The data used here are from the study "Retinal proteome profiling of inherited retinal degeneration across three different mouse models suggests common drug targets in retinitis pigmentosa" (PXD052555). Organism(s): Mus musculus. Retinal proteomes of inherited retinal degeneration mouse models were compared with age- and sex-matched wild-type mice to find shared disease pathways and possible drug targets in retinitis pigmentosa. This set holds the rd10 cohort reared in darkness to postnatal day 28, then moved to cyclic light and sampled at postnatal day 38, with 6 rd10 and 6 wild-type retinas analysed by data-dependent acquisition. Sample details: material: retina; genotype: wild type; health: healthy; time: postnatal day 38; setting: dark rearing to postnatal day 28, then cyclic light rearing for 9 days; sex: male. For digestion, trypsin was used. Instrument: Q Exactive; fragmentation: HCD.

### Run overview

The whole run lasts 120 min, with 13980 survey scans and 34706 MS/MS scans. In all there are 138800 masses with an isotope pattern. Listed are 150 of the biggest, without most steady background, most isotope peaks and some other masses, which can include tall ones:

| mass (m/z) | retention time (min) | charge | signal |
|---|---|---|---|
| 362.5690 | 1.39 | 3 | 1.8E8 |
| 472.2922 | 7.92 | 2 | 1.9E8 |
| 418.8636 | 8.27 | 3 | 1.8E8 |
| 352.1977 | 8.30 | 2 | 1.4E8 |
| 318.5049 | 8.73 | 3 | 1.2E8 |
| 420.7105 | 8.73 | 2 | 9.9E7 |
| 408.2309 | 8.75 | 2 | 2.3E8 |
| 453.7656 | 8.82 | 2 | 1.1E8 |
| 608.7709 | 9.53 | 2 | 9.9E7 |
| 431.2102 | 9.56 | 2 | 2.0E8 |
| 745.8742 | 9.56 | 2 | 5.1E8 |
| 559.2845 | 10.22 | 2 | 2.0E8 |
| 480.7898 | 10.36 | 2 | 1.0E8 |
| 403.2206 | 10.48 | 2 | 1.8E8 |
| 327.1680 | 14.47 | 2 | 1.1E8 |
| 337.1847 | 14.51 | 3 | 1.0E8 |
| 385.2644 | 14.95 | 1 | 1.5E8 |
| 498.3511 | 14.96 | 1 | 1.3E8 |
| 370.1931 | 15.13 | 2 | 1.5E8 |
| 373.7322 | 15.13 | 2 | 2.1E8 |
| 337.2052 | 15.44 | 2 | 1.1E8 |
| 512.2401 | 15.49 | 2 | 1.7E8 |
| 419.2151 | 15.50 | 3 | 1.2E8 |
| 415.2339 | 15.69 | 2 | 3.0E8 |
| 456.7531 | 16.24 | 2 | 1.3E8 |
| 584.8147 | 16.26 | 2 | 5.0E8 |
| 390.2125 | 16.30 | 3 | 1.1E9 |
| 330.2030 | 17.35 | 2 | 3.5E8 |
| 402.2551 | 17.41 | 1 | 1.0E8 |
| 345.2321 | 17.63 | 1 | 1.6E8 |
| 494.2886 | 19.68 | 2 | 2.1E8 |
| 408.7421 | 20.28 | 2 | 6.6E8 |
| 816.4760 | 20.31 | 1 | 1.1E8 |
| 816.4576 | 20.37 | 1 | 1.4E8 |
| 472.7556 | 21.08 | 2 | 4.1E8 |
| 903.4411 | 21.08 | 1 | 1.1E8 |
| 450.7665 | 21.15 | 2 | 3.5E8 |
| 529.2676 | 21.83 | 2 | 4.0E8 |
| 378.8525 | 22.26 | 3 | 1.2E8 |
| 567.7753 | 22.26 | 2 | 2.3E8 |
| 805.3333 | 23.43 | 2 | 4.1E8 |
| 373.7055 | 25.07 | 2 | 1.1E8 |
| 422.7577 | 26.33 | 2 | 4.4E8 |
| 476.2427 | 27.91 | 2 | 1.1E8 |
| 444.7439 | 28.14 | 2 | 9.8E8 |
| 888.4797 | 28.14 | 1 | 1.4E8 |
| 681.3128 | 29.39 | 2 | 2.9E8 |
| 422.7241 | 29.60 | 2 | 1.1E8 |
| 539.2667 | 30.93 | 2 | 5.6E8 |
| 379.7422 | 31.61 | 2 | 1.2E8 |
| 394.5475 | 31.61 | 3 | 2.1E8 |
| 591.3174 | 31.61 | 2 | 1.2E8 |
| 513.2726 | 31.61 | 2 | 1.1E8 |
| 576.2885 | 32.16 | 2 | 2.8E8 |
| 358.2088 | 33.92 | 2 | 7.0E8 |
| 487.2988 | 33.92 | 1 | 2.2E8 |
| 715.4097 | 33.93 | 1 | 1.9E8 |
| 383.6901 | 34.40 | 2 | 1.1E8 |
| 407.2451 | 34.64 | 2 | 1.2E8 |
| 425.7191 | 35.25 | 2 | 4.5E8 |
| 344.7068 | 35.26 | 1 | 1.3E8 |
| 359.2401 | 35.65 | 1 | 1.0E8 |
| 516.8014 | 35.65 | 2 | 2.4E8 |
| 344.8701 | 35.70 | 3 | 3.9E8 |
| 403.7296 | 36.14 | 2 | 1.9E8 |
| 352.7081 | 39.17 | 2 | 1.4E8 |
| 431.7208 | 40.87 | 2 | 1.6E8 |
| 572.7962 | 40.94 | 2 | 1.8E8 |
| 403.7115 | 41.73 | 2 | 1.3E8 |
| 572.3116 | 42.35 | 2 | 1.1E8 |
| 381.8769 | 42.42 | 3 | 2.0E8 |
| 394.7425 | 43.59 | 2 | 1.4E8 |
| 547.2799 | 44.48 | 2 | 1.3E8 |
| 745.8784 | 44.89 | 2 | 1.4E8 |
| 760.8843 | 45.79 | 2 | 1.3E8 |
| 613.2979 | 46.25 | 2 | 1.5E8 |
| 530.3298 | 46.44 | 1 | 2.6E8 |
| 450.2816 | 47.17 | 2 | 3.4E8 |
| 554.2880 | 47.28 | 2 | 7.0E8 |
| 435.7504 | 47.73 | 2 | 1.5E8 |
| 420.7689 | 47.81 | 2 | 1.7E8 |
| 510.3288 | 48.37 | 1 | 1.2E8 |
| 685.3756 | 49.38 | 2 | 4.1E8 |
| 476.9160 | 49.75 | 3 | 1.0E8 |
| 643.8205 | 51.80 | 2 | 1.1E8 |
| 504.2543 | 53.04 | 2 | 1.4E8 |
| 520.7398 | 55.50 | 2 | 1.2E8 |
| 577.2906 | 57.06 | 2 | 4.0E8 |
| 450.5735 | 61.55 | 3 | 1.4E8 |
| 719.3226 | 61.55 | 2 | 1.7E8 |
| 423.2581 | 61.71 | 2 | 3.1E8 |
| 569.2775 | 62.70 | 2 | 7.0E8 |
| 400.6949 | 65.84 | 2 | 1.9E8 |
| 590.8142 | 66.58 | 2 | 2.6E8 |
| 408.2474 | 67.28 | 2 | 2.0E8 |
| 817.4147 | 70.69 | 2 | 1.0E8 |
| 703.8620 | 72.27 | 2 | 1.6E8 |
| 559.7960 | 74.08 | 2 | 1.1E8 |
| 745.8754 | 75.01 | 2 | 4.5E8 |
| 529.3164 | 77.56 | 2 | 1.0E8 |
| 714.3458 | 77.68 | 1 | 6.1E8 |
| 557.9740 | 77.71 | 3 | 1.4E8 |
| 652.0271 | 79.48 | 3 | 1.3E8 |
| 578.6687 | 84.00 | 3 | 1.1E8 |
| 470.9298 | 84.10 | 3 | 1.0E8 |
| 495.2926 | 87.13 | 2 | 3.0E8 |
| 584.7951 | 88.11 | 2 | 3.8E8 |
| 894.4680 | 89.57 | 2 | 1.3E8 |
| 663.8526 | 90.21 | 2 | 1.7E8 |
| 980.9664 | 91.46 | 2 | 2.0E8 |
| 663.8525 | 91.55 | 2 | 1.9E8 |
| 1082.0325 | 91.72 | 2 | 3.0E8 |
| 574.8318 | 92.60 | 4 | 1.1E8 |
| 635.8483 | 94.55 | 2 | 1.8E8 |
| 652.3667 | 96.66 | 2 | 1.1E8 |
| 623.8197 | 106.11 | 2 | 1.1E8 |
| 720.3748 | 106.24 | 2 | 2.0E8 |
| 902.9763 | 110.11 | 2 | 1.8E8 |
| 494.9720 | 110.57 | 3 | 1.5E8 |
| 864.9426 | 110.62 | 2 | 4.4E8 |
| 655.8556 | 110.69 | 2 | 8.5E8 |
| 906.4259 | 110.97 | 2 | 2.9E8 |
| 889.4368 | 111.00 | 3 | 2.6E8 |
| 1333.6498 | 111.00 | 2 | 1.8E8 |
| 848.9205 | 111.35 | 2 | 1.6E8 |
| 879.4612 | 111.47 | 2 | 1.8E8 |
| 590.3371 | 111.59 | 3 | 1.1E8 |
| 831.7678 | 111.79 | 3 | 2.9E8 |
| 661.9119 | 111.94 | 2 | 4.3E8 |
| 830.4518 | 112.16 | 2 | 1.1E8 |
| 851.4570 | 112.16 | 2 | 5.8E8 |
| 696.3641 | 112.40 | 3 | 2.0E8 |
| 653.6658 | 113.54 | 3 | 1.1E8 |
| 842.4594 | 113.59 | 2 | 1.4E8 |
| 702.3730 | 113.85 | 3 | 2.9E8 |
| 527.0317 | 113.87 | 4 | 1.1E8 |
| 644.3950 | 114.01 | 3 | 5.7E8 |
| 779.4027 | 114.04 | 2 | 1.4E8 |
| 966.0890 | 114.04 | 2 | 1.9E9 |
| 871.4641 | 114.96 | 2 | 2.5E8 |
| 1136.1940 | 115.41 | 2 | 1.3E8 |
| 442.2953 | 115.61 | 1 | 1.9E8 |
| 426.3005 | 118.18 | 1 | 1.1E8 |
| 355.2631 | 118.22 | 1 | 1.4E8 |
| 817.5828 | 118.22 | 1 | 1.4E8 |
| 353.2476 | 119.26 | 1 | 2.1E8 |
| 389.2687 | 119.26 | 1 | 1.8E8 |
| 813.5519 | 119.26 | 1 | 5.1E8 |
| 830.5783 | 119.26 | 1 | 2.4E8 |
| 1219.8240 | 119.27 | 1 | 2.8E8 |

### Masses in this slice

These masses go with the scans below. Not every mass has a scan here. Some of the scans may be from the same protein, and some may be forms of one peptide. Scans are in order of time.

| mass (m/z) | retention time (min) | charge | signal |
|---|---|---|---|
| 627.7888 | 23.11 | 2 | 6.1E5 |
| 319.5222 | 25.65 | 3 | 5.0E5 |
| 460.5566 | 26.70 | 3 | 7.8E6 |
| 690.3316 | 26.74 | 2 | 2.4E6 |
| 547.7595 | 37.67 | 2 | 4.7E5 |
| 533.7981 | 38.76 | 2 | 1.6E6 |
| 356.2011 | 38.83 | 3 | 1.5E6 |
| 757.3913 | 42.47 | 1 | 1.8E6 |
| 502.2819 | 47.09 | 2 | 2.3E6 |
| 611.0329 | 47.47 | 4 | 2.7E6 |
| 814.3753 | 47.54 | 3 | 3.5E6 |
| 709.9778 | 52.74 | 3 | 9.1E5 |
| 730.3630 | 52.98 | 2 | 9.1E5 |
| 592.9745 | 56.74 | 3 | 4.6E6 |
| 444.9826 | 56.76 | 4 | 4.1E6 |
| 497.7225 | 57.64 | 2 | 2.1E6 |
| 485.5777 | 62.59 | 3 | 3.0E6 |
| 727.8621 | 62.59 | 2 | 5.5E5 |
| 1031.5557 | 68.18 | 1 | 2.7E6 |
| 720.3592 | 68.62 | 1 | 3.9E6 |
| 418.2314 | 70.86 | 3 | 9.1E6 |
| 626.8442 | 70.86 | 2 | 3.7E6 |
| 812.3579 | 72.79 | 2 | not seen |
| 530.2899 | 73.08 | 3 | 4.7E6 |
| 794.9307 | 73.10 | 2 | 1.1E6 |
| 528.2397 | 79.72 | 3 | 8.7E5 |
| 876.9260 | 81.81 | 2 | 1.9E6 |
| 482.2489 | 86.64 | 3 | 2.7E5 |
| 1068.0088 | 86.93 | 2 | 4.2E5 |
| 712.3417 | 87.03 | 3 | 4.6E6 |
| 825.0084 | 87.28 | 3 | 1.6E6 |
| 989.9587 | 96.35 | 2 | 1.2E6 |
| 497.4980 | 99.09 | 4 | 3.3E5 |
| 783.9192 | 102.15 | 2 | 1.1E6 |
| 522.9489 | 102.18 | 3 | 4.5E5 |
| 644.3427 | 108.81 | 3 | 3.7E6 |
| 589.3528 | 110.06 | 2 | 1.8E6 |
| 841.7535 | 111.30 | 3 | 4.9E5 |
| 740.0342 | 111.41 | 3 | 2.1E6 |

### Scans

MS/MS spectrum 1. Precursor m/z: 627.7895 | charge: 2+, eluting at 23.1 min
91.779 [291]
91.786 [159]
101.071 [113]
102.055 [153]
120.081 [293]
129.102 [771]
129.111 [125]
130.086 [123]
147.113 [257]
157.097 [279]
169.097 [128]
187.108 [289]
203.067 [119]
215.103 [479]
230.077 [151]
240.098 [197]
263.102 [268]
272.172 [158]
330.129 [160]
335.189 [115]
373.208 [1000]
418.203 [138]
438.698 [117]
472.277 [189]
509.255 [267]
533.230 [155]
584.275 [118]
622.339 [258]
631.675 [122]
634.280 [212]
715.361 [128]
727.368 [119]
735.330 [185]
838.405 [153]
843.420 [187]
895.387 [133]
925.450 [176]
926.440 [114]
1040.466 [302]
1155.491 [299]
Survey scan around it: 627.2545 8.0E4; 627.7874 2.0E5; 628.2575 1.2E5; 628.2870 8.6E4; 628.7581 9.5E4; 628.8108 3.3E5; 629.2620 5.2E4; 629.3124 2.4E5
Candidate sequences:
* VDDSSELSSTSK - 0.99
Protein: Medium-wave-sensitive opsin 1 (Opn1mw, O35599)
Peak identities: 102.055 = imm. E | 129.102 = y1-H2O | 130.086 = y1-NH3 | 147.113 = y1 | 187.108 = a2 | 215.103 = b2 | 330.129 = b3 | 335.189 = y3 | 509.255 = y5 | 622.339 = y6 | 838.405 = y8 | 925.450 = y9 | 1040.466 = y10 | 1155.491 = y11

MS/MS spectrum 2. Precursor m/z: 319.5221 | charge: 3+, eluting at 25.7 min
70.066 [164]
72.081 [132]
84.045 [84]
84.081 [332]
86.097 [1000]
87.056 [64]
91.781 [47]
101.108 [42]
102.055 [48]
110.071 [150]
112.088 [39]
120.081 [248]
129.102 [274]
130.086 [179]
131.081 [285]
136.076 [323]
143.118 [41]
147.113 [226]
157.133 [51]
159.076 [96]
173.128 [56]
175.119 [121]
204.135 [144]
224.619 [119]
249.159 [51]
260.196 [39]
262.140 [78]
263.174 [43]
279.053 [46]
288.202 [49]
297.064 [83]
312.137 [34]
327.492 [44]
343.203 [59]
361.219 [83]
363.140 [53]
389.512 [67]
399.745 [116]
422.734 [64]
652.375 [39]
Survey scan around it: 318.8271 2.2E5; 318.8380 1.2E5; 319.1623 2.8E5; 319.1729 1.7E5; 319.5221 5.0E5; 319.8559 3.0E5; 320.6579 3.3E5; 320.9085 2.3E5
Candidate sequences:
* SALGRPLDK - 0.99
Protein: Programmed cell death 6-interacting protein (Pdcd6ip, Q9WU78)
Peak identities: 70.066 = imm. P | 84.081 = imm. K-NH3 | 86.097 = imm. L/I | 101.108 = imm. K | 112.088 = imm. R-NH3 | 129.102 = y1-H2O | 130.086 = y1-NH3 | 131.081 = a2 | 147.113 = y1 | 159.076 = b2 | 262.140 = y2 | 343.203 = y6++ | 399.745 = y7++

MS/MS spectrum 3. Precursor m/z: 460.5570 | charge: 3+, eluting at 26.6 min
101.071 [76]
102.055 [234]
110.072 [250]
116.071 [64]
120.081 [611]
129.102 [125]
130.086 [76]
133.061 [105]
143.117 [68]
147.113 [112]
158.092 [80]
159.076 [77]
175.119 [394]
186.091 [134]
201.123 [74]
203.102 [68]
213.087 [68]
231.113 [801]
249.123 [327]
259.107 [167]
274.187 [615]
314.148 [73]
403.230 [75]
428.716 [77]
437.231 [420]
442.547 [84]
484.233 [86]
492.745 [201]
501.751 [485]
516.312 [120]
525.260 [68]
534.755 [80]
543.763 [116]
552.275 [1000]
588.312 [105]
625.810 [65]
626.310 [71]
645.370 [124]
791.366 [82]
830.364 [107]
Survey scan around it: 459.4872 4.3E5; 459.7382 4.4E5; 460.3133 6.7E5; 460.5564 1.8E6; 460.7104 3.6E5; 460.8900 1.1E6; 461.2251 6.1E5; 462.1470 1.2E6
Candidate sequences:
* EFTEREQGEVR - 0.99
Protein: Ubiquitin carboxyl-terminal hydrolase isozyme L1 (Uchl1, Q9R0P9)
Peak identities: 101.071 = imm. Q | 102.055 = a1 | 120.081 = imm. F | 158.092 = y1-NH3 | 175.119 = y1 | 249.123 = a2 | 259.107 = b2-H2O | 274.187 = y2 | 403.230 = y3 | 428.716 = y7-NH3++ | 437.231 = y7++ | 492.745 = y8-H2O++ | 501.751 = y8++ | 543.763 = y9-NH3++ | 552.275 = y9++ | 588.312 = y5 | 625.810 = y10++ | 626.310 = y10++ iso1

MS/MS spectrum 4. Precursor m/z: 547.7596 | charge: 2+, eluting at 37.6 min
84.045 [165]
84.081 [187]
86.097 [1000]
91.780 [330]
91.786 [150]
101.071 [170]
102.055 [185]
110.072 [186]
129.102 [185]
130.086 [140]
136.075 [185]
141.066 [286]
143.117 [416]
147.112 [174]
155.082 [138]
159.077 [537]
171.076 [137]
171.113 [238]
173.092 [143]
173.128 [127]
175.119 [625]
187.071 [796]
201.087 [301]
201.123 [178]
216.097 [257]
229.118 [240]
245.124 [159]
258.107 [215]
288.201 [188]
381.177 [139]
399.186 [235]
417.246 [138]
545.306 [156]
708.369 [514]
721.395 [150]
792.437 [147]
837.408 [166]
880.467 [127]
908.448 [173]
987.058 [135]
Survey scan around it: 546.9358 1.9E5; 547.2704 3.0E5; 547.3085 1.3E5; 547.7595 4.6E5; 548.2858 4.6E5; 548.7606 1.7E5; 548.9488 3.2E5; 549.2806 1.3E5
Candidate sequences:
* GEAEYQEIR - 0.99
Protein: Nectin-1 (Nectin1, Q9JKF6)
Peak identities: 84.045 = imm. E-H2O | 86.097 = imm. L/I | 101.071 = imm. Q | 102.055 = imm. E | 136.075 = imm. Y | 159.077 = a2 | 173.092 = int. EA-CO | 175.119 = y1 | 187.071 = b2 | 201.087 = int. EA | 258.107 = b3 | 288.201 = y2 | 417.246 = y3 | 545.306 = y4 | 708.369 = y5 | 837.408 = y6 | 908.448 = y7

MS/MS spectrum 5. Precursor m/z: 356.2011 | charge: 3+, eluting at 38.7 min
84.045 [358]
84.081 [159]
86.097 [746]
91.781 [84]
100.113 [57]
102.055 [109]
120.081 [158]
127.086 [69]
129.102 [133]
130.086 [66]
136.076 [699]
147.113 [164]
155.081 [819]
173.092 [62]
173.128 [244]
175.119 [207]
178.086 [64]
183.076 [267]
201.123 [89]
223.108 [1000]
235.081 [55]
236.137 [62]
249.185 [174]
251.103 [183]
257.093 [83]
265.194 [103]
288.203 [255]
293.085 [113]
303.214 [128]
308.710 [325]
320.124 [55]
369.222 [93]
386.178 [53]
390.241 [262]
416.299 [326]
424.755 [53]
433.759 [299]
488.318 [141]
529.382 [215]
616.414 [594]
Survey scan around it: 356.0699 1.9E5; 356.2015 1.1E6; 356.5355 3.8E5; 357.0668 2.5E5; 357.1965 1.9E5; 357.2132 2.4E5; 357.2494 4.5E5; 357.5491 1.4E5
Candidate sequences:
* EASYSLIRK - 0.99
Protein: Heterochromatin protein 1-binding protein 3 (Hp1bp3, Q3TEA8)
Peak identities: 84.045 = imm. E-H2O | 84.081 = imm. K-NH3 | 86.097 = imm. L/I | 102.055 = a1 | 129.102 = y1-H2O | 130.086 = y1-NH3 | 136.076 = imm. Y | 147.113 = y1 | 173.092 = a2 | 173.128 = int. SL-CO | 183.076 = b2-H2O | 201.123 = int. SL | 223.108 = int. SY-CO | 251.103 = int. SY | 265.194 = y4++ | 303.214 = y2 | 308.710 = y5++ | 390.241 = y6++ | 416.299 = y3 | 424.755 = y7-H2O++ | 433.759 = y7++ | 529.382 = y4 | 616.414 = y5

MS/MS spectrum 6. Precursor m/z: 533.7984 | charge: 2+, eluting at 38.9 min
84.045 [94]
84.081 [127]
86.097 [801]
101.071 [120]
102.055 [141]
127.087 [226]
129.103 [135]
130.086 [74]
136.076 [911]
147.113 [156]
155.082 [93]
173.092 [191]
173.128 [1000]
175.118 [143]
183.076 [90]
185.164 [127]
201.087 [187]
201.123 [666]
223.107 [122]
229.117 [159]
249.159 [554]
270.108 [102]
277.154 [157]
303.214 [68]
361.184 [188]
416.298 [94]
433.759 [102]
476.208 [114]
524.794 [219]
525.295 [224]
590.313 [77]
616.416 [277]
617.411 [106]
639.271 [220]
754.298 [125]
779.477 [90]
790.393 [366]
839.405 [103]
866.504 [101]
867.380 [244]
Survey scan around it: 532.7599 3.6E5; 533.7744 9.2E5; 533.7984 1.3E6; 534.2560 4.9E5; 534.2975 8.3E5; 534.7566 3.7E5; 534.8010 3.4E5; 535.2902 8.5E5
Same neutral mass as scan 5, in a different charge state and at about the same time. The peaks in common include that scan's y1, y2, y3, y5 and y7++.
Candidate sequences:
* EASYSLIRK - 0.99
Protein: Heterochromatin protein 1-binding protein 3 (Hp1bp3, Q3TEA8)
Peak identities: 84.045 = imm. E-H2O | 84.081 = imm. K-NH3 | 86.097 = imm. L/I | 102.055 = a1 | 129.103 = y1-H2O | 130.086 = y1-NH3 | 136.076 = imm. Y | 147.113 = y1 | 173.092 = a2 | 173.128 = int. SL-CO | 183.076 = b2-H2O | 201.087 = b2 | 201.123 = int. SL | 270.108 = b3-H2O | 303.214 = y2 | 416.298 = y3 | 433.759 = y7++ | 524.794 = p-H2O++ | 525.295 = p-H2O++ iso1 | 616.416 = y5 | 779.477 = y6 | 866.504 = y7

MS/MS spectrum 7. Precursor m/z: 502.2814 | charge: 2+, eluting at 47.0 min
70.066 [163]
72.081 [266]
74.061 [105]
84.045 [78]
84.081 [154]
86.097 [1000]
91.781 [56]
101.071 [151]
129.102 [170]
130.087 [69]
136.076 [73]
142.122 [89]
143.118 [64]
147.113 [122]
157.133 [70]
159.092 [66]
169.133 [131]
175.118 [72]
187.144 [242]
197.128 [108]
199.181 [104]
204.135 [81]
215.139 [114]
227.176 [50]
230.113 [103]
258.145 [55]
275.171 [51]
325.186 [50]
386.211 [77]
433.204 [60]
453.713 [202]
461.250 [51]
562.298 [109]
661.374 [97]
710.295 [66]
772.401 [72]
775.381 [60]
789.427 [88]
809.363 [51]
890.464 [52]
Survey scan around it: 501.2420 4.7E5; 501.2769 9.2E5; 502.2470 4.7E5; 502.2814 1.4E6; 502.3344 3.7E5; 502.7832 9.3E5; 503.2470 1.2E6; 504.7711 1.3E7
Candidate sequences:
* ITQVTWQK - 0.99
Protein: Nectin-1 (Nectin1, Q9JKF6)
Peak identities: 72.081 = imm. V | 74.061 = imm. T | 84.045 = imm. Q-NH3 | 84.081 = imm. K-NH3 | 86.097 = imm. L/I | 101.071 = imm. Q | 129.102 = y1-H2O | 130.087 = y1-NH3 | 147.113 = y1 | 159.092 = imm. W | 187.144 = a2 | 197.128 = b2-H2O | 215.139 = b2 | 230.113 = int. TQ | 258.145 = y2-NH3 | 275.171 = y2 | 325.186 = b3-H2O | 386.211 = y6-H2O++ | 461.250 = y3 | 562.298 = y4 | 772.401 = y6-NH3 | 789.427 = y6 | 890.464 = y7

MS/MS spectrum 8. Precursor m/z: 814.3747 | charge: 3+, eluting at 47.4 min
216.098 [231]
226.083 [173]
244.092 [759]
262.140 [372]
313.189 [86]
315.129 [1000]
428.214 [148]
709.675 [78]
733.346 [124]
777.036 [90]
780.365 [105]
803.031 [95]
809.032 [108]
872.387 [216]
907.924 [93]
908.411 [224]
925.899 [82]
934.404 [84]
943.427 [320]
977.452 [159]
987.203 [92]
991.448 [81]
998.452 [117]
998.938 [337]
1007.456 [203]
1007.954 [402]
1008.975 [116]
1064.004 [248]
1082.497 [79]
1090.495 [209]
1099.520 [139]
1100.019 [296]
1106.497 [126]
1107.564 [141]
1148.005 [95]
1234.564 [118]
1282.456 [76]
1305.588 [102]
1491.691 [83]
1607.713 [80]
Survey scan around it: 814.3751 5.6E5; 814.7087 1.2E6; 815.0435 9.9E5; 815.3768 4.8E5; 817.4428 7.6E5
Candidate sequences:
* NEAIQAAHDSVAQEGQC(cam)RVDDK - 0.99
Protein: Ubiquitin carboxyl-terminal hydrolase isozyme L1 (Uchl1, Q9R0P9)
Peak identities: 216.098 = a2 | 226.083 = b2-H2O | 244.092 = b2 | 262.140 = y2 | 313.189 = int. AIQ | 315.129 = b3 | 428.214 = b4 | 733.346 = y20+++ | 872.387 = y15++ | 907.924 = y16++ | 934.404 = y17-H2O++ | 943.427 = y17++ | 977.452 = y8 | 998.452 = y18-H2O++ | 998.938 = y18-NH3++ | 1007.456 = y18++ | 1007.954 = y18++ iso1 | 1064.004 = y19++ | 1090.495 = b20++ | 1099.520 = y20++ | 1100.019 = y20++ iso1 | 1106.497 = y9 | 1148.005 = b21++ | 1234.564 = y10 | 1305.588 = y11 | 1491.691 = y13

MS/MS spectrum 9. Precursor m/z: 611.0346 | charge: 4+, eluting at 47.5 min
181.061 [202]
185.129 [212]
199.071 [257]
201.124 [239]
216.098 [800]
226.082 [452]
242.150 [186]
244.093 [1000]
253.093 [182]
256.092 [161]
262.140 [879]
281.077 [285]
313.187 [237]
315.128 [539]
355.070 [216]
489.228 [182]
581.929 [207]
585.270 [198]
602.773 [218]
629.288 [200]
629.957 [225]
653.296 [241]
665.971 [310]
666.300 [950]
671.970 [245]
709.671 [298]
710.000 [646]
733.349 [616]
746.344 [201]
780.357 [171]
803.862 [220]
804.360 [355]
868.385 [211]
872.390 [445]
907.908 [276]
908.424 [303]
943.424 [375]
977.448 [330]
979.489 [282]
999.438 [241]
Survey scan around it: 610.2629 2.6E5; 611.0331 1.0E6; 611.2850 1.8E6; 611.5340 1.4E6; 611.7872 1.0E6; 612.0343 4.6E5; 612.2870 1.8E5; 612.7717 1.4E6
Same neutral mass as scan 8, in a different charge state and at about the same time. Shared peaks include scan 8's b2, b3, y2, y8, y15++, y16++, y17++ and y20+++.
Candidate sequences:
* NEAIQAAHDSVAQEGQC(cam)RVDDK - 0.99
Protein: Ubiquitin carboxyl-terminal hydrolase isozyme L1 (Uchl1, Q9R0P9)
Peak identities: 185.129 = int. AI | 216.098 = a2 | 226.082 = b2-H2O | 242.150 = int. IQ | 244.093 = b2 | 253.093 = int. HD | 262.140 = y2 | 313.187 = int. AIQ | 315.128 = b3 | 489.228 = y8++ | 581.929 = y15+++ | 629.288 = y17+++ | 653.296 = y11++ | 671.970 = y18+++ | 709.671 = y19+++ | 710.000 = y19+++ iso1 | 733.349 = y20+++ | 746.344 = y13++ | 803.862 = y14++ | 804.360 = y14++ iso1 | 872.390 = y15++ | 907.908 = y16++ | 943.424 = y17++ | 977.448 = y8

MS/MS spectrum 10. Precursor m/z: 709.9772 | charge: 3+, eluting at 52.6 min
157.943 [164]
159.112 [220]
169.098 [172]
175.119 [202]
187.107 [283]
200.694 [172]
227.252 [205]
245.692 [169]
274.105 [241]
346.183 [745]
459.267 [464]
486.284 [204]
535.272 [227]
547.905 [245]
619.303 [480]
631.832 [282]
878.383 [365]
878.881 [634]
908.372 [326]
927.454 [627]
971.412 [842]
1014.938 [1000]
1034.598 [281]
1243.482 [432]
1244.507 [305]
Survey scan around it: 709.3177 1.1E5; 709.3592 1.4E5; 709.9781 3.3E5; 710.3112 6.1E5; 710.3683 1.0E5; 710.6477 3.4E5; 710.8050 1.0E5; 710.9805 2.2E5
Candidate sequences:
* VSGELQRN(deam)GYDC(cam)EC(cam)LGGGR - 0.95
Protein: 14 kDa phosphohistidine phosphatase (Phpt1, Q9DAK9)
Peak identities: 159.112 = a2 | 169.098 = b2-H2O | 175.119 = y1 | 187.107 = b2 | 274.105 = int. SGE | 346.183 = y4 | 459.267 = y5 | 619.303 = y6 | 878.383 = y15++ | 878.881 = y15++ iso1 | 908.372 = y8 | 971.412 = y17++ | 1014.938 = y18++ | 1243.482 = y11

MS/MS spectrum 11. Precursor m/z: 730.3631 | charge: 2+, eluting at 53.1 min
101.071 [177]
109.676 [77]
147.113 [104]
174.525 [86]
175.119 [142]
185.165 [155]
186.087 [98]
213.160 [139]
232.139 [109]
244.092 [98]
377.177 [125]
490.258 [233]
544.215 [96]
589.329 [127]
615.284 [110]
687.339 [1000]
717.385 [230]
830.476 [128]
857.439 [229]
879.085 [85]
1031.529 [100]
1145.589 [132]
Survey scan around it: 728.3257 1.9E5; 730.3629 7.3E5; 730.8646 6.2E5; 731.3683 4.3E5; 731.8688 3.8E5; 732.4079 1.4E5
Candidate sequences:
* ANENSNIQVLSDR - 0.99
Protein: Pre-mRNA 3'-end-processing factor FIP1 (Fip1l1, Q9D824)
Peak identities: 101.071 = imm. Q | 175.119 = y1 | 186.087 = b2 | 377.177 = y3 | 490.258 = y4 | 589.329 = y5 | 717.385 = y6 | 830.476 = y7 | 1145.589 = y10

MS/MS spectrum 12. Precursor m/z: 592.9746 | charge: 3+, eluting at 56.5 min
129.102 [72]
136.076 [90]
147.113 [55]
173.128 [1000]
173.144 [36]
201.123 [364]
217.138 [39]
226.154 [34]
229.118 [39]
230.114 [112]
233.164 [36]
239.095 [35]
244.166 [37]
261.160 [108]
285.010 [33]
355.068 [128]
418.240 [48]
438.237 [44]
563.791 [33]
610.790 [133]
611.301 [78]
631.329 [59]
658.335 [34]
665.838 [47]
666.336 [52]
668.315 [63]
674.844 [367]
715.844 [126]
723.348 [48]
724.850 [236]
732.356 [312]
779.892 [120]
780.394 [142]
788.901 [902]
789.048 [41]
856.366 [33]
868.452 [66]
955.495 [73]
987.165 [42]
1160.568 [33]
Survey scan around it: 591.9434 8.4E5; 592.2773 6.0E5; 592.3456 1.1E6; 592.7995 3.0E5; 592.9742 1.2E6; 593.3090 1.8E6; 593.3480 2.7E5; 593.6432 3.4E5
Candidate sequences:
* TVLDSGISEVRSDRDK - 0.90
Protein: Isoform 2 of Alpha-crystallin A chain (Cryaa, P24622-2)
Peak identities: 129.102 = y1-H2O | 147.113 = y1 | 173.128 = a2 | 201.123 = b2 | 229.118 = int. LD | 418.240 = y3 | 438.237 = y7++ | 631.329 = y11++ | 665.838 = y12-H2O++ | 666.336 = y12-NH3++ | 674.844 = y12++ | 723.348 = y13-H2O++ | 732.356 = y13++ | 779.892 = y14-H2O++ | 780.394 = y14-H2O++ iso1 | 788.901 = y14++

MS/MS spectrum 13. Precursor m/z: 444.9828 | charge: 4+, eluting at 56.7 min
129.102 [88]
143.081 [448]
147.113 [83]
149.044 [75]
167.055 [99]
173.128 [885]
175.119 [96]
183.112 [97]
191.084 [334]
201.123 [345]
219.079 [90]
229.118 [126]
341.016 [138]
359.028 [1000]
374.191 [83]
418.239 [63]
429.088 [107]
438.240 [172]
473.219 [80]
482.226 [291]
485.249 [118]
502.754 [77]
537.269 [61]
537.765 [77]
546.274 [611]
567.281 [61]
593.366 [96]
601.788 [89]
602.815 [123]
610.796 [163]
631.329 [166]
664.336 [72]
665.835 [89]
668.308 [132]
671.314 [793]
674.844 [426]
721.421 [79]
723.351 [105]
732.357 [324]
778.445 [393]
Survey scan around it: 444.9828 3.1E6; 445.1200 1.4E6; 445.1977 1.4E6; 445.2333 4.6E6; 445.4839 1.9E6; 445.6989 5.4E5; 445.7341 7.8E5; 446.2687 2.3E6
Same neutral mass as scan 12, at another charge and at about the same time. Shared peaks include scan 12's b2, y1, y3, y7++, y11++, y12++ and y13++.
Candidate sequences:
* TVLDSGISEVRSDRDK - 0.99
Protein: Isoform 2 of Alpha-crystallin A chain (Cryaa, P24622-2)
Peak identities: 129.102 = y1-H2O | 147.113 = y1 | 173.128 = a2 | 183.112 = b2-H2O | 201.123 = b2 | 229.118 = int. LD | 418.239 = y3 | 438.240 = y7++ | 502.754 = y8++ | 537.269 = y9-H2O++ | 537.765 = y9-NH3++ | 546.274 = y9++ | 602.815 = y10++ | 631.329 = y11++ | 665.835 = y12-H2O++ | 674.844 = y12++ | 723.351 = y13-H2O++ | 732.357 = y13++

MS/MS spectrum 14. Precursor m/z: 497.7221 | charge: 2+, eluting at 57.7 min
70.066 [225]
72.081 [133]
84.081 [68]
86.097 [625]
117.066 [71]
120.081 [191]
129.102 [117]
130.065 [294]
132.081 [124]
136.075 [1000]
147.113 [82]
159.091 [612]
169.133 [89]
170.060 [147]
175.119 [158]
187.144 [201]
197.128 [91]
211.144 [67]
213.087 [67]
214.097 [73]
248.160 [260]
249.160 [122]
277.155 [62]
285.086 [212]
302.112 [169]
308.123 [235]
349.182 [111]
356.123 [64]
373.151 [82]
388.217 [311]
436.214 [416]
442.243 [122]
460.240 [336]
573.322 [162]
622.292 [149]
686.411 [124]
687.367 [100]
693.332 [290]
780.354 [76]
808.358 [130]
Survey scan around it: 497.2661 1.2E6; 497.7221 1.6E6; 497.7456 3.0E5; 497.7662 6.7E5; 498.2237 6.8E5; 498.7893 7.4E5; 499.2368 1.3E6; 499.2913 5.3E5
Candidate sequences:
* WDAWSSSR - 0.99
Protein: Beta-crystallin B3 (Crybb3, Q9JJU9)
Peak identities: 159.091 = imm. W | 175.119 = y1 | 302.112 = b2 | 349.182 = y3 | 373.151 = b3 | 436.214 = y4 | 622.292 = y5 | 693.332 = y6 | 808.358 = y7
Likely co-fragmented peptide: SGYLLPDTK (2+), giving 147.113 = y1 | 248.160 = y2 | 308.123 = b3 | 460.240 = y4 | 573.322 = y5 | 686.411 = y6

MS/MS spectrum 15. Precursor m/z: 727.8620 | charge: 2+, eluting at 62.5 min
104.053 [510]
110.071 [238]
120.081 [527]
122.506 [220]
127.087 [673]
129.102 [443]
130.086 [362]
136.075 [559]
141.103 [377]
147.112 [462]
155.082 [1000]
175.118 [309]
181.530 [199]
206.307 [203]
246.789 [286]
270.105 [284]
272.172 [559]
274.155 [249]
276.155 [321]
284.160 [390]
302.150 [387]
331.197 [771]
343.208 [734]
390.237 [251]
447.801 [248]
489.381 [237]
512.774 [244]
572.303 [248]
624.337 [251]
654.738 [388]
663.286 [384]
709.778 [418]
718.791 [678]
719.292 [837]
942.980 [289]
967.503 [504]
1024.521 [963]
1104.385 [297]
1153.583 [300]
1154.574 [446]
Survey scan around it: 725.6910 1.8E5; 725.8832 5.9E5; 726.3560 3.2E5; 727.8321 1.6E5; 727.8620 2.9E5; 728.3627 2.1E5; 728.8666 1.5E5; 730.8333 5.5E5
Candidate sequences:
* GPFEGPNYHIAPR - 0.99
Protein: Medium-wave-sensitive opsin 1 (Opn1mw, O35599)
Peak identities: 110.071 = imm. H | 120.081 = imm. F | 127.087 = a2 | 136.075 = imm. Y | 155.082 = b2 | 175.118 = y1 | 272.172 = y2 | 274.155 = a3 | 302.150 = b3 | 343.208 = y3 | 512.774 = y9++ | 967.503 = y8 | 1024.521 = y9 | 1153.583 = y10

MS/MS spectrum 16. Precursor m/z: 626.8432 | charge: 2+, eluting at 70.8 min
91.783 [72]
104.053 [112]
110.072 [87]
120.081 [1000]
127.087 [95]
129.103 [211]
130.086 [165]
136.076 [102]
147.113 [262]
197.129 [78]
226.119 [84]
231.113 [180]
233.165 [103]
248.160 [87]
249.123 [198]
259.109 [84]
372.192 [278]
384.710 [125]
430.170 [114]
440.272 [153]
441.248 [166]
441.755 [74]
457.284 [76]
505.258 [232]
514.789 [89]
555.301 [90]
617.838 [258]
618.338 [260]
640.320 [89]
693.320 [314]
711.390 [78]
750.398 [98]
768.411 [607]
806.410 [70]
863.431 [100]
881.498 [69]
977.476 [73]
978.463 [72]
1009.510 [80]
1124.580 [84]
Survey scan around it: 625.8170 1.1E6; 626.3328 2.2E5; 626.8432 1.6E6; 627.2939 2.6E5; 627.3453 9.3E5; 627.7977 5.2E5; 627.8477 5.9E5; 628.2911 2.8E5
Candidate sequences:
* (pyro)-QIFLGGVDRHK - 0.99
Protein: ADP/ATP translocase 1 (Slc25a4, P48962)
Peak identities: 110.072 = imm. H | 120.081 = imm. F | 129.103 = y1-H2O | 130.086 = y1-NH3 | 147.113 = y1 | 197.129 = a2 | 372.192 = b3 | 384.710 = y7++ | 440.272 = y3 | 441.248 = y8++ | 514.789 = y9++ | 555.301 = y4 | 617.838 = p-H2O++ | 618.338 = p-NH3++ | 711.390 = y6 | 750.398 = y7-H2O | 768.411 = y7 | 881.498 = y8

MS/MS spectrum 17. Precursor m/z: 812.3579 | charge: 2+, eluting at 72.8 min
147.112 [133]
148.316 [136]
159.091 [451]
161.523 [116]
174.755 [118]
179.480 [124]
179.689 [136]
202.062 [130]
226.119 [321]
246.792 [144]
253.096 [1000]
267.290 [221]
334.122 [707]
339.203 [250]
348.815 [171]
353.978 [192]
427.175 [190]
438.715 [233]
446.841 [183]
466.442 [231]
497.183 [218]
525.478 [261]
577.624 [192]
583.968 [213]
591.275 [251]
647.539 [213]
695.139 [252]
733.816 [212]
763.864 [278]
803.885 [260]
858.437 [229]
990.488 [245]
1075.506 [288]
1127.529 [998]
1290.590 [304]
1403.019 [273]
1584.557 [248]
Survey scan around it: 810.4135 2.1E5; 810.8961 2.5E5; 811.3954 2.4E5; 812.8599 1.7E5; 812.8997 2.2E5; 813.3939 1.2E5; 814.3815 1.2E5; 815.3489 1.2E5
Candidate sequences:
* WM(ox)YPGDGPLQSNDK - 0.90
Protein: Rabphilin-3A (Rph3a, P47708)
Peak identities: 147.112 = y1 | 159.091 = imm. W | 334.122 = b2 | 339.203 = int. PLQ | 497.183 = b3 | 591.275 = y5 | 858.437 = y8 | 1127.529 = y11 | 1290.590 = y12

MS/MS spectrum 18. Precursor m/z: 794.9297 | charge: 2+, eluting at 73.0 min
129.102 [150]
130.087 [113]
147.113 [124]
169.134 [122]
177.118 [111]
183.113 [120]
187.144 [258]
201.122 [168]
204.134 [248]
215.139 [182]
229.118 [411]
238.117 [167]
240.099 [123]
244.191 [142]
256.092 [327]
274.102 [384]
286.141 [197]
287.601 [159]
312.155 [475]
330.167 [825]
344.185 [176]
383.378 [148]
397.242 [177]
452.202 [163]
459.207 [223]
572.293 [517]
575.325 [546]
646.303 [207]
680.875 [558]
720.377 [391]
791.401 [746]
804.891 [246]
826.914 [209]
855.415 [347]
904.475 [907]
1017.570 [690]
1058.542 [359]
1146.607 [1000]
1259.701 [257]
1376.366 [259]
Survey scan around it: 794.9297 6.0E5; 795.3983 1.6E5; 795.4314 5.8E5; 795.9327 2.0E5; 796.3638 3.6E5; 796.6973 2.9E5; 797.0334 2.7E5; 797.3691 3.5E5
Candidate sequences:
* IDTIEIITDRQSGK - 0.99
Protein: Heterogeneous nuclear ribonucleoproteins A2/B1 (Hnrnpa2b1, O88569)
Peak identities: 129.102 = y1-H2O | 130.087 = y1-NH3 | 147.113 = y1 | 187.144 = int. TI-CO | 201.122 = a2 | 204.134 = y2 | 215.139 = int. TI | 229.118 = b2 | 312.155 = b3-H2O | 330.167 = b3 | 344.185 = int. TIE | 459.207 = int. DTIE | 572.293 = b5 | 575.325 = y5 | 680.875 = y12++ | 791.401 = y7 | 904.475 = y8 | 1017.570 = y9 | 1146.607 = y10 | 1259.701 = y11

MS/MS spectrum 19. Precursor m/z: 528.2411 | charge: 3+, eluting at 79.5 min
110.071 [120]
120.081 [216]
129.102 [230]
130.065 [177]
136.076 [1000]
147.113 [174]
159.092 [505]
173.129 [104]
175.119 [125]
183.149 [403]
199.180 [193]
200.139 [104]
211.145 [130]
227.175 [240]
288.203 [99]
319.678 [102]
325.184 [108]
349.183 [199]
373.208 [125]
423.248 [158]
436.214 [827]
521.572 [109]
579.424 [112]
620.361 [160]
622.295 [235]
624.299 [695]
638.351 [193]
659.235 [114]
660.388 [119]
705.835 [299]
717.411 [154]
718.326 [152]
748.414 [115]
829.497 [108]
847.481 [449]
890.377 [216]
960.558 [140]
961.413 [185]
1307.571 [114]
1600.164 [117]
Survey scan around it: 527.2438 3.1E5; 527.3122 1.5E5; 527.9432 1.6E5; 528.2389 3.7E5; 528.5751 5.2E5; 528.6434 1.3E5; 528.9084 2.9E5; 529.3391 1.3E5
Compared with scan 14, the neutral mass is about 588.27 Da heavier. The peaks in common include that scan's y1, y3, y4 and y5. Shifted by that mass: that scan's b2 to 890.377 (b7 here), b3 to 961.413 (b8 here).
Candidate sequences:
* GDYPRWDAWSSSR - 0.99
Protein: Beta-crystallin B3 (Crybb3, Q9JJU9)
Peak identities: 136.076 = imm. Y | 159.092 = imm. W | 175.119 = y1 | 349.183 = y3 | 436.214 = y4 | 622.295 = y5 | 624.299 = y10++ | 705.835 = y11++ | 890.377 = b7 | 961.413 = b8

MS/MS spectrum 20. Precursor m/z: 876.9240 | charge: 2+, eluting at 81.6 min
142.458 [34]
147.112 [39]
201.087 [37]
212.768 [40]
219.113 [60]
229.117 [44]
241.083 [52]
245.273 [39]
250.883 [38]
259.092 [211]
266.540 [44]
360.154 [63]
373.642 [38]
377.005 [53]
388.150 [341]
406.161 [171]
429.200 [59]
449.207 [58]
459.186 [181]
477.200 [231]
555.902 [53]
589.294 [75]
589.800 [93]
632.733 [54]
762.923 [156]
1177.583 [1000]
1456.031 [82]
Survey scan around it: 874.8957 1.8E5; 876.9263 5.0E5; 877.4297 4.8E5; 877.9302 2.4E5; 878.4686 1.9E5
Candidate sequences:
* EEFAVPENSTVQQFK - 0.90
Protein: Ubiquilin-2 (Ubqln2, Q9QZM0)
Peak identities: 147.112 = y1 | 219.113 = int. FA | 241.083 = b2-H2O | 259.092 = b2 | 388.150 = b3-H2O | 406.161 = b3 | 459.186 = b4-H2O | 477.200 = b4 | 589.294 = y10++ | 589.800 = y10++ iso1 | 1177.583 = y10

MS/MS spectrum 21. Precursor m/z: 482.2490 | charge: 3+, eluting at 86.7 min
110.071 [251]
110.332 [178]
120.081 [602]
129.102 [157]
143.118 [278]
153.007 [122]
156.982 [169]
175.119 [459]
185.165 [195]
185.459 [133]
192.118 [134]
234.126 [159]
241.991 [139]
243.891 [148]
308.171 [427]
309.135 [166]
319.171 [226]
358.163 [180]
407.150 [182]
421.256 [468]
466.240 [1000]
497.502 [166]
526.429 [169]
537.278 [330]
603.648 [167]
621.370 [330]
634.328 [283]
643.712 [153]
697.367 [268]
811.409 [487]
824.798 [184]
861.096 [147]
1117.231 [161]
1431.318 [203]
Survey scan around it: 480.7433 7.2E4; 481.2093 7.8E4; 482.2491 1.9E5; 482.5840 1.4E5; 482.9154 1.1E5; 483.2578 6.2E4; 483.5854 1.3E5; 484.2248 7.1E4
Candidate sequences:
* (cam)-LHLFENPAFSGR - 0.55
* LH(cam)LFENPAFSGR - 0.20
The doubt is over which residue is modified.
Protein: Beta-crystallin B3 (Crybb3, Q9JJU9), if the peptide is right
Peak identities for the leading candidate: 110.071 = imm. H | 120.081 = imm. F | 143.118 = a1 | 175.119 = y1 | 308.171 = b2 | 319.171 = y3 | 421.256 = b3 | 466.240 = y4 | 537.278 = y5 | 634.328 = y6 | 697.367 = b5 | 811.409 = b6

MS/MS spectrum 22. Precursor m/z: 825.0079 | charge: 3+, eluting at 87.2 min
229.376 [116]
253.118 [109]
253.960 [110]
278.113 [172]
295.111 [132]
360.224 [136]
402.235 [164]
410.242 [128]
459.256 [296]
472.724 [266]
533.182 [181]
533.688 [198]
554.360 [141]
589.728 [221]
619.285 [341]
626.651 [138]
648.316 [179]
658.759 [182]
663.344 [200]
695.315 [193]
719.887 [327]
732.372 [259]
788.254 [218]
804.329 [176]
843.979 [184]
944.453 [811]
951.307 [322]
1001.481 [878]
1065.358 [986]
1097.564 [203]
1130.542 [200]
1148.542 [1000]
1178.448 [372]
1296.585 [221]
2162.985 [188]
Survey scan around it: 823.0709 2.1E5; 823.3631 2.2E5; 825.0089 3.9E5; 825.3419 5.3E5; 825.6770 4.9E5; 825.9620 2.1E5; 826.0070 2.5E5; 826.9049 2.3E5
Candidate sequences:
* DM(ox)HGDSEYNIM(ox)FGPDIC(cam)GPGTK - 0.99
Protein: Calreticulin (Calr, P14211)
Peak identities: 278.113 = int. YN | 295.111 = int. M(ox)F | 402.235 = y4 | 459.256 = y5 | 472.724 = y9++ | 533.182 = b9++ | 533.688 = b9++ iso1 | 589.728 = b10++ | 619.285 = y6 | 732.372 = y7 | 788.254 = b7 | 944.453 = y9 | 951.307 = b8 | 1001.481 = y10 | 1065.358 = b9 | 1130.542 = y11-H2O | 1148.542 = y11 | 1178.448 = b10

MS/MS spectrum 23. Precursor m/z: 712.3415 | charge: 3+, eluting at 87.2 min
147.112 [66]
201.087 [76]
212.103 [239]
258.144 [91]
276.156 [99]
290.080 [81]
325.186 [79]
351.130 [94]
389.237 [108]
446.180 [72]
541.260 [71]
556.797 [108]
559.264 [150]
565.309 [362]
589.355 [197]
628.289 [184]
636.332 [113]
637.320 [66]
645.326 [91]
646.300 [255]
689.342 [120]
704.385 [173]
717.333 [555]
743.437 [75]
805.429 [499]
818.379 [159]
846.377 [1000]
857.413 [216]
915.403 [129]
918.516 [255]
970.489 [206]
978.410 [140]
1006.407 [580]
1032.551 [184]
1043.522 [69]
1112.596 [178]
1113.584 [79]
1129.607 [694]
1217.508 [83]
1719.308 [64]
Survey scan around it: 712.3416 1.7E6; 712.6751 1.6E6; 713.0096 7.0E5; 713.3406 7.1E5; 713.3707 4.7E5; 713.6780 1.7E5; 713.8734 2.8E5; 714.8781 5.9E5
Candidate sequences:
* RC(cam)ELSAEC(cam)PNLTDSLLEK - 0.99
Protein: Beta-crystallin B3 (Crybb3, Q9JJU9)
Peak identities: 147.112 = y1 | 201.087 = int. AE | 212.103 = int. PN | 258.144 = y2-H2O | 276.156 = y2 | 290.080 = int. C(cam)E | 325.186 = int. PNL | 389.237 = y3 | 446.180 = b3 | 541.260 = b4-H2O | 556.797 = y10-NH3++ | 559.264 = b4 | 565.309 = y10++ | 589.355 = y5 | 628.289 = b5-H2O | 645.326 = y11++ | 646.300 = b5 | 689.342 = a6 | 704.385 = y6 | 717.333 = b6 | 805.429 = y7 | 818.379 = a7 | 846.377 = b7 | 918.516 = y8 | 978.410 = a8 | 1006.407 = b8 | 1032.551 = y9 | 1112.596 = y10-NH3 | 1129.607 = y10 | 1217.508 = b10

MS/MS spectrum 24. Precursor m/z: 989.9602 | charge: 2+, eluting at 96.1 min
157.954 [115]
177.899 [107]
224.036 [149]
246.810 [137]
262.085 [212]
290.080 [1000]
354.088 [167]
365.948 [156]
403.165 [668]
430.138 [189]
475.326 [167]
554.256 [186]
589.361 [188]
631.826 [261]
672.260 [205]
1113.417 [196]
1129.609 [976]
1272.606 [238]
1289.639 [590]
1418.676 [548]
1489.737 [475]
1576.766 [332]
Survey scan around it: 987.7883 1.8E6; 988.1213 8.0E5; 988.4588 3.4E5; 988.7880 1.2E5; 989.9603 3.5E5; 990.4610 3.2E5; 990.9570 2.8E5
Against scan 23, the neutral mass is about 156.10 Da lighter. Shared peaks include scan 23's y5 and y10. Moved by the same mass: that scan's b3 to 290.080 (b2 here), b4 to 403.165 (b3 here).
Candidate sequences:
* C(cam)ELSAEC(cam)PNLTDSLLEK - 0.90
Protein: Beta-crystallin B3 (Crybb3, Q9JJU9)
Peak identities: 262.085 = a2 | 290.080 = b2 | 403.165 = b3 | 589.361 = y5 | 672.260 = b6-H2O | 1129.609 = y10 | 1272.606 = y11-NH3 | 1289.639 = y11 | 1418.676 = y12 | 1489.737 = y13 | 1576.766 = y14

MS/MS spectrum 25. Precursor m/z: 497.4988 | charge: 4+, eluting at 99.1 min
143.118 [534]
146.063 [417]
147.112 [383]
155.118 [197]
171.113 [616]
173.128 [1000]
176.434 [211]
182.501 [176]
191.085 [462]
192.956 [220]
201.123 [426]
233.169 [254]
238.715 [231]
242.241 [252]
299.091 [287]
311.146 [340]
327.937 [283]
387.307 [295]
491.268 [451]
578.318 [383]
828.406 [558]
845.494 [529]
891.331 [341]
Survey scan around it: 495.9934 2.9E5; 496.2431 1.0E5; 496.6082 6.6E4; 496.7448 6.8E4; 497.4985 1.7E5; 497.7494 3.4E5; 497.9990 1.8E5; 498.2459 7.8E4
Candidate sequences: no reliable match

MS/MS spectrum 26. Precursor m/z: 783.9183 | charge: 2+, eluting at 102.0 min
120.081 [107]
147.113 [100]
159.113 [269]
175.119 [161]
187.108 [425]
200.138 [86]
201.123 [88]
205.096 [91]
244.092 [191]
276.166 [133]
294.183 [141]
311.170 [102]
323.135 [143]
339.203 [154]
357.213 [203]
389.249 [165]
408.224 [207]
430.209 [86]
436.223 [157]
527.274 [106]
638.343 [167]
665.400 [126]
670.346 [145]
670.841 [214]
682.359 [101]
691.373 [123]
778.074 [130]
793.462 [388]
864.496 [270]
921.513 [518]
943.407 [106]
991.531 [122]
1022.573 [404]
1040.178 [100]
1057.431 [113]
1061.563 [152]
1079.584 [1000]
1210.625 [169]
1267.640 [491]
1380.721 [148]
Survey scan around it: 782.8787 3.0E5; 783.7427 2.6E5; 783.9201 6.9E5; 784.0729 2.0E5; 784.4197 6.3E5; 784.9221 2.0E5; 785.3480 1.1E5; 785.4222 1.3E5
Candidate sequences:
* SVIGMGTGAGAYILTR - 0.99
Protein: Protein NDRG1 (Ndrg1, Q62433)
Peak identities: 159.113 = a2 | 175.119 = y1 | 187.108 = b2 | 276.166 = y2 | 339.203 = b4-H2O | 357.213 = b4 | 389.249 = y3 | 665.400 = y5 | 682.359 = y14-NH3++ | 793.462 = y7 | 864.496 = y8 | 921.513 = y9 | 1022.573 = y10 | 1061.563 = y11-H2O | 1079.584 = y11 | 1210.625 = y12 | 1267.640 = y13 | 1380.721 = y14

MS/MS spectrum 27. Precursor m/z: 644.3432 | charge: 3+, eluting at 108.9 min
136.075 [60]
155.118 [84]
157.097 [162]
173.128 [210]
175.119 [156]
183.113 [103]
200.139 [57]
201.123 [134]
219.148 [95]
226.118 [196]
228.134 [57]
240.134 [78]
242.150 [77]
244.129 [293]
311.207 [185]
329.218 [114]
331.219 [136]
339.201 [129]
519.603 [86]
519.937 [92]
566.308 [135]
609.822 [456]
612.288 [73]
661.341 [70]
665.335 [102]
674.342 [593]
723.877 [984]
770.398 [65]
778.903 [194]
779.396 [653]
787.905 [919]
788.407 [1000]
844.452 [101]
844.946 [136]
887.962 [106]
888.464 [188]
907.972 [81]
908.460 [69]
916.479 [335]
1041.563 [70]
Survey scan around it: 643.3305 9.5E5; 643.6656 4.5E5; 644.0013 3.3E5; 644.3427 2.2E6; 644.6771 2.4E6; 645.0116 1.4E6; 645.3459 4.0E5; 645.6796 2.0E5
Candidate sequences:
* VGSIQVESGPWLAFERR - 0.99
Protein: Beta-crystallin B3 (Crybb3, Q9JJU9)
Peak identities: 157.097 = b2 | 173.128 = int. SI-CO | 175.119 = y1 | 183.113 = int. SI-H2O | 200.139 = int. QV-CO | 201.123 = int. SI | 226.118 = b3-H2O | 228.134 = int. QV | 242.150 = int. IQ | 244.129 = b3 | 331.219 = y2 | 339.201 = b4-H2O | 566.308 = y9++ | 609.822 = y10++ | 661.341 = y5-NH3 | 665.335 = y11-H2O++ | 674.342 = y11++ | 723.877 = y12++ | 778.903 = y13-H2O++ | 779.396 = y13-NH3++ | 787.905 = y13++ | 788.407 = y13++ iso1 | 844.452 = y14++ | 844.946 = y14++ iso1 | 887.962 = y15++ | 888.464 = y15++ iso1 | 916.479 = y16++

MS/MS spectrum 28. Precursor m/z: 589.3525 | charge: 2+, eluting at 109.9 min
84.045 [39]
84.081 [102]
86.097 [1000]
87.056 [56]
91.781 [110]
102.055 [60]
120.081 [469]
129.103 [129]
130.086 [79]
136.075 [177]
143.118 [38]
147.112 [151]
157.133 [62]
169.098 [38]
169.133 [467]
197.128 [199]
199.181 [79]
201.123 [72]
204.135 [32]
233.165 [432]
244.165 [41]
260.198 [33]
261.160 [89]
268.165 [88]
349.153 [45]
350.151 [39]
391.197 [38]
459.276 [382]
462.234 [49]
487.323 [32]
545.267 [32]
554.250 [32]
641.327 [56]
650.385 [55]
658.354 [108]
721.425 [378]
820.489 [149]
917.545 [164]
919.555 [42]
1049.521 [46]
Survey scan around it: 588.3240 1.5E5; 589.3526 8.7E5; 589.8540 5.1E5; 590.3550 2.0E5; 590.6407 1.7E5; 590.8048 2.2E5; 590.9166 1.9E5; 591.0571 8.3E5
Candidate sequences:
* LFPVAYNLIK - 0.99
Protein: SEC14-like protein 2 (Sec14l2, Q99J08)
Peak identities: 84.081 = imm. K-NH3 | 86.097 = imm. L/I | 87.056 = imm. N | 120.081 = imm. F | 129.103 = y1-H2O | 130.086 = y1-NH3 | 136.075 = imm. Y | 147.112 = y1 | 169.133 = int. PV-CO | 197.128 = int. PV | 233.165 = a2 | 260.198 = y2 | 261.160 = b2 | 268.165 = int. PVA | 349.153 = int. AYN | 391.197 = int. YNL | 459.276 = y8++ | 462.234 = int. AYNL | 487.323 = y4 | 545.267 = int. PVAYN | 650.385 = y5 | 658.354 = int. PVAYNL | 721.425 = y6 | 820.489 = y7 | 917.545 = y8

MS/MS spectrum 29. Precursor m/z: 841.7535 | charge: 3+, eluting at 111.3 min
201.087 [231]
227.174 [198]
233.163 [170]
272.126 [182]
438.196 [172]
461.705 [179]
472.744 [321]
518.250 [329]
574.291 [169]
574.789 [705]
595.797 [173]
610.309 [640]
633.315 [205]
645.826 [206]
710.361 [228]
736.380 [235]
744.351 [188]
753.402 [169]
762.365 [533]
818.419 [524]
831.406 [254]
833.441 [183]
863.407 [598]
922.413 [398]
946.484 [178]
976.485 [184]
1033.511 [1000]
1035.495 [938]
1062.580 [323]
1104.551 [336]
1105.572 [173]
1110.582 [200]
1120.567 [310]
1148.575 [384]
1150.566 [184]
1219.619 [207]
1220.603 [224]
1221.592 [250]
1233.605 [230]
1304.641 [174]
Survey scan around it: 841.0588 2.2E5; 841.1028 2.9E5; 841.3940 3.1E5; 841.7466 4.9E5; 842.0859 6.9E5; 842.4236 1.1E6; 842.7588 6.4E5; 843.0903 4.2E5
Candidate sequences:
* HPDPTTLC(cam)LIAAEAGLTEEQTQK - 0.99
Protein: Homeodomain-only protein (Hopx, Q8R1H0)
Peak identities: 201.087 = int. AE | 227.174 = int. LI | 272.126 = int. AAE | 461.705 = b8++ | 518.250 = b9++ | 574.789 = b10++ | 610.309 = b11++ | 633.315 = y5 | 645.826 = b12++ | 710.361 = b13++ | 736.380 = y14-NH3++ | 744.351 = y6-H2O | 762.365 = b7 | 863.407 = y7 | 922.413 = b8 | 976.485 = y8 | 1033.511 = y9 | 1035.495 = b9 | 1104.551 = y10 | 1148.575 = b10 | 1219.619 = b11 | 1233.605 = y11 | 1304.641 = y12

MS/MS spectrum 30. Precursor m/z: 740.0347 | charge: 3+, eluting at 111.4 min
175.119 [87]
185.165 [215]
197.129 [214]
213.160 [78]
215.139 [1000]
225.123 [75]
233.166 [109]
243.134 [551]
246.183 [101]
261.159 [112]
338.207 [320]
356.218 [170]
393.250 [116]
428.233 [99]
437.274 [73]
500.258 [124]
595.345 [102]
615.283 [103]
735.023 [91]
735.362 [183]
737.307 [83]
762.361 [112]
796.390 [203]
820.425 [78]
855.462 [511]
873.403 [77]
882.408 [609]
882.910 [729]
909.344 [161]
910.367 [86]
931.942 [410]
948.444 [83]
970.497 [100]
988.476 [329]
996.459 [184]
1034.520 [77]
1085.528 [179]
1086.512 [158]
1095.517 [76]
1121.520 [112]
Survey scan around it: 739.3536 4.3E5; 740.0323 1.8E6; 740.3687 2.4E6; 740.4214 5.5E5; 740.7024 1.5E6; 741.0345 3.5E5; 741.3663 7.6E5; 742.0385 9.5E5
Candidate sequences:
* EILVGDVGQTVDDPYTTFVK + a sodium ion in place of a proton (+21.982 Da) (site open) - 0.90
Protein: Cofilin-1 (Cfl1, P18760)
Peak identities: 185.165 = int. LV-CO | 197.129 = y3++ | 213.160 = int. LV | 215.139 = a2 | 225.123 = b2-H2O | 243.134 = b2 | 246.183 = y2 | 338.207 = b3-H2O | 356.218 = b3 | 393.250 = y3 | 428.233 = y7++ | 437.274 = b4-H2O | 595.345 = y5 | 855.462 = y7 | 873.403 = y16-H2O++ | 882.408 = y16++ | 882.910 = y16++ iso1 | 931.942 = y17++ | 970.497 = y8 | 988.476 = y18++ | 1034.520 = b10

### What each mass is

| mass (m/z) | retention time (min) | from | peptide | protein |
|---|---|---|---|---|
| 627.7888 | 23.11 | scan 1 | VDDSSELSSTSK | Opn1mw |
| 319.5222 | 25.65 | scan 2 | SALGRPLDK | Pdcd6ip |
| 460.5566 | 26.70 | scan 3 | EFTEREQGEVR | Uchl1 |
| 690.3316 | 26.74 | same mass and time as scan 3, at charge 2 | EFTEREQGEVR | Uchl1 |
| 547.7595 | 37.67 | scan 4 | GEAEYQEIR | Nectin1 |
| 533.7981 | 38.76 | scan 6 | EASYSLIRK | Hp1bp3 |
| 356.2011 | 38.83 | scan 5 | EASYSLIRK | Hp1bp3 |
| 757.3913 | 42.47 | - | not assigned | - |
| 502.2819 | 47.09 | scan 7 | ITQVTWQK | Nectin1 |
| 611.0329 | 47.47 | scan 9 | NEAIQAAHDSVAQEGQC(cam)RVDDK | Uchl1 |
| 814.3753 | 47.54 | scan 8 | NEAIQAAHDSVAQEGQC(cam)RVDDK | Uchl1 |
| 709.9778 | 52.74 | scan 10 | VSGELQRN(deam)GYDC(cam)EC(cam)LGGGR | Phpt1 |
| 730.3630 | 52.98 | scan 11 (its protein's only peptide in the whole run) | ANENSNIQVLSDR | Fip1l1 (rests on one peptide) |
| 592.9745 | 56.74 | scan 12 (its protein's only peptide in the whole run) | TVLDSGISEVRSDRDK | Cryaa (rests on one peptide) |
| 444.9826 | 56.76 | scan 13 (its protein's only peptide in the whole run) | TVLDSGISEVRSDRDK | Cryaa (rests on one peptide) |
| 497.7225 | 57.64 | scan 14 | WDAWSSSR | Crybb3 |
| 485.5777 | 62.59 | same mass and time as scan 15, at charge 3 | GPFEGPNYHIAPR | Opn1mw |
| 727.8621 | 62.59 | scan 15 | GPFEGPNYHIAPR | Opn1mw |
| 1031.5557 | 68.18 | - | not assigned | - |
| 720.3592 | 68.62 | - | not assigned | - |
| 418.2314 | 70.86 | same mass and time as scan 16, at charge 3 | (pyro)-QIFLGGVDRHK | Slc25a4 |
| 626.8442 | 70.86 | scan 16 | (pyro)-QIFLGGVDRHK | Slc25a4 |
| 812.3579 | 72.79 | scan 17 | WM(ox)YPGDGPLQSNDK | Rph3a |
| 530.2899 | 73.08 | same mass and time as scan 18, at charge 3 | IDTIEIITDRQSGK | Hnrnpa2b1 |
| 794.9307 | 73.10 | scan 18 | IDTIEIITDRQSGK | Hnrnpa2b1 |
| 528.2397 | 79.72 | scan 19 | GDYPRWDAWSSSR | Crybb3 |
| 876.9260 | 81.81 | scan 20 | EEFAVPENSTVQQFK | Ubqln2 |
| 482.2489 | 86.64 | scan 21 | (cam)-LHLFENPAFSGR (uncertain) | Crybb3, if the peptide is right |
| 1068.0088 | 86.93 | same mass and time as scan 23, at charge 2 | RC(cam)ELSAEC(cam)PNLTDSLLEK | Crybb3 |
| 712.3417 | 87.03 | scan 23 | RC(cam)ELSAEC(cam)PNLTDSLLEK | Crybb3 |
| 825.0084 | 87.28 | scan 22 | DM(ox)HGDSEYNIM(ox)FGPDIC(cam)GPGTK | Calr |
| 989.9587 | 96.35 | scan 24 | C(cam)ELSAEC(cam)PNLTDSLLEK | Crybb3 |
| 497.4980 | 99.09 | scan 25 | not assigned | - |
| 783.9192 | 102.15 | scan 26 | SVIGMGTGAGAYILTR | Ndrg1 |
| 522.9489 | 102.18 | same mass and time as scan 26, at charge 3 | SVIGMGTGAGAYILTR | Ndrg1 |
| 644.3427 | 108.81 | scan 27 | VGSIQVESGPWLAFERR | Crybb3 |
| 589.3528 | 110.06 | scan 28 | LFPVAYNLIK | Sec14l2 |
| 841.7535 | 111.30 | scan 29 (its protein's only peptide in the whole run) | HPDPTTLC(cam)LIAAEAGLTEEQTQK | Hopx (rests on one peptide) |
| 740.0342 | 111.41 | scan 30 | EILVGDVGQTVDDPYTTFVK with a sodium ion in place of a proton (+21.982 Da); the site is not settled | Cfl1 |

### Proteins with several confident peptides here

- Scans 1 and 15: 2 peptides of Medium-wave-sensitive opsin 1 (Opn1mw, O35599). These scans cover residues 33-45 and 336-347 of its 359 residues.
- Scans 3, 8 and 9: 2 peptides of Ubiquitin carboxyl-terminal hydrolase isozyme L1 (Uchl1, Q9R0P9). These scans cover residues 136-157 and 203-213 of its 223 residues.
- Scans 4 and 7: 2 peptides of Nectin-1 (Nectin1, Q9JKF6). These scans cover residues 62-69 and 191-199 of its 515 residues.
- Scans 14, 19, 23, 24 and 27: 5 peptides of Beta-crystallin B3 (Crybb3, Q9JJU9). These scans cover residues 38-72 and 84-96 of its 211 residues. Scan 21 may belong here too.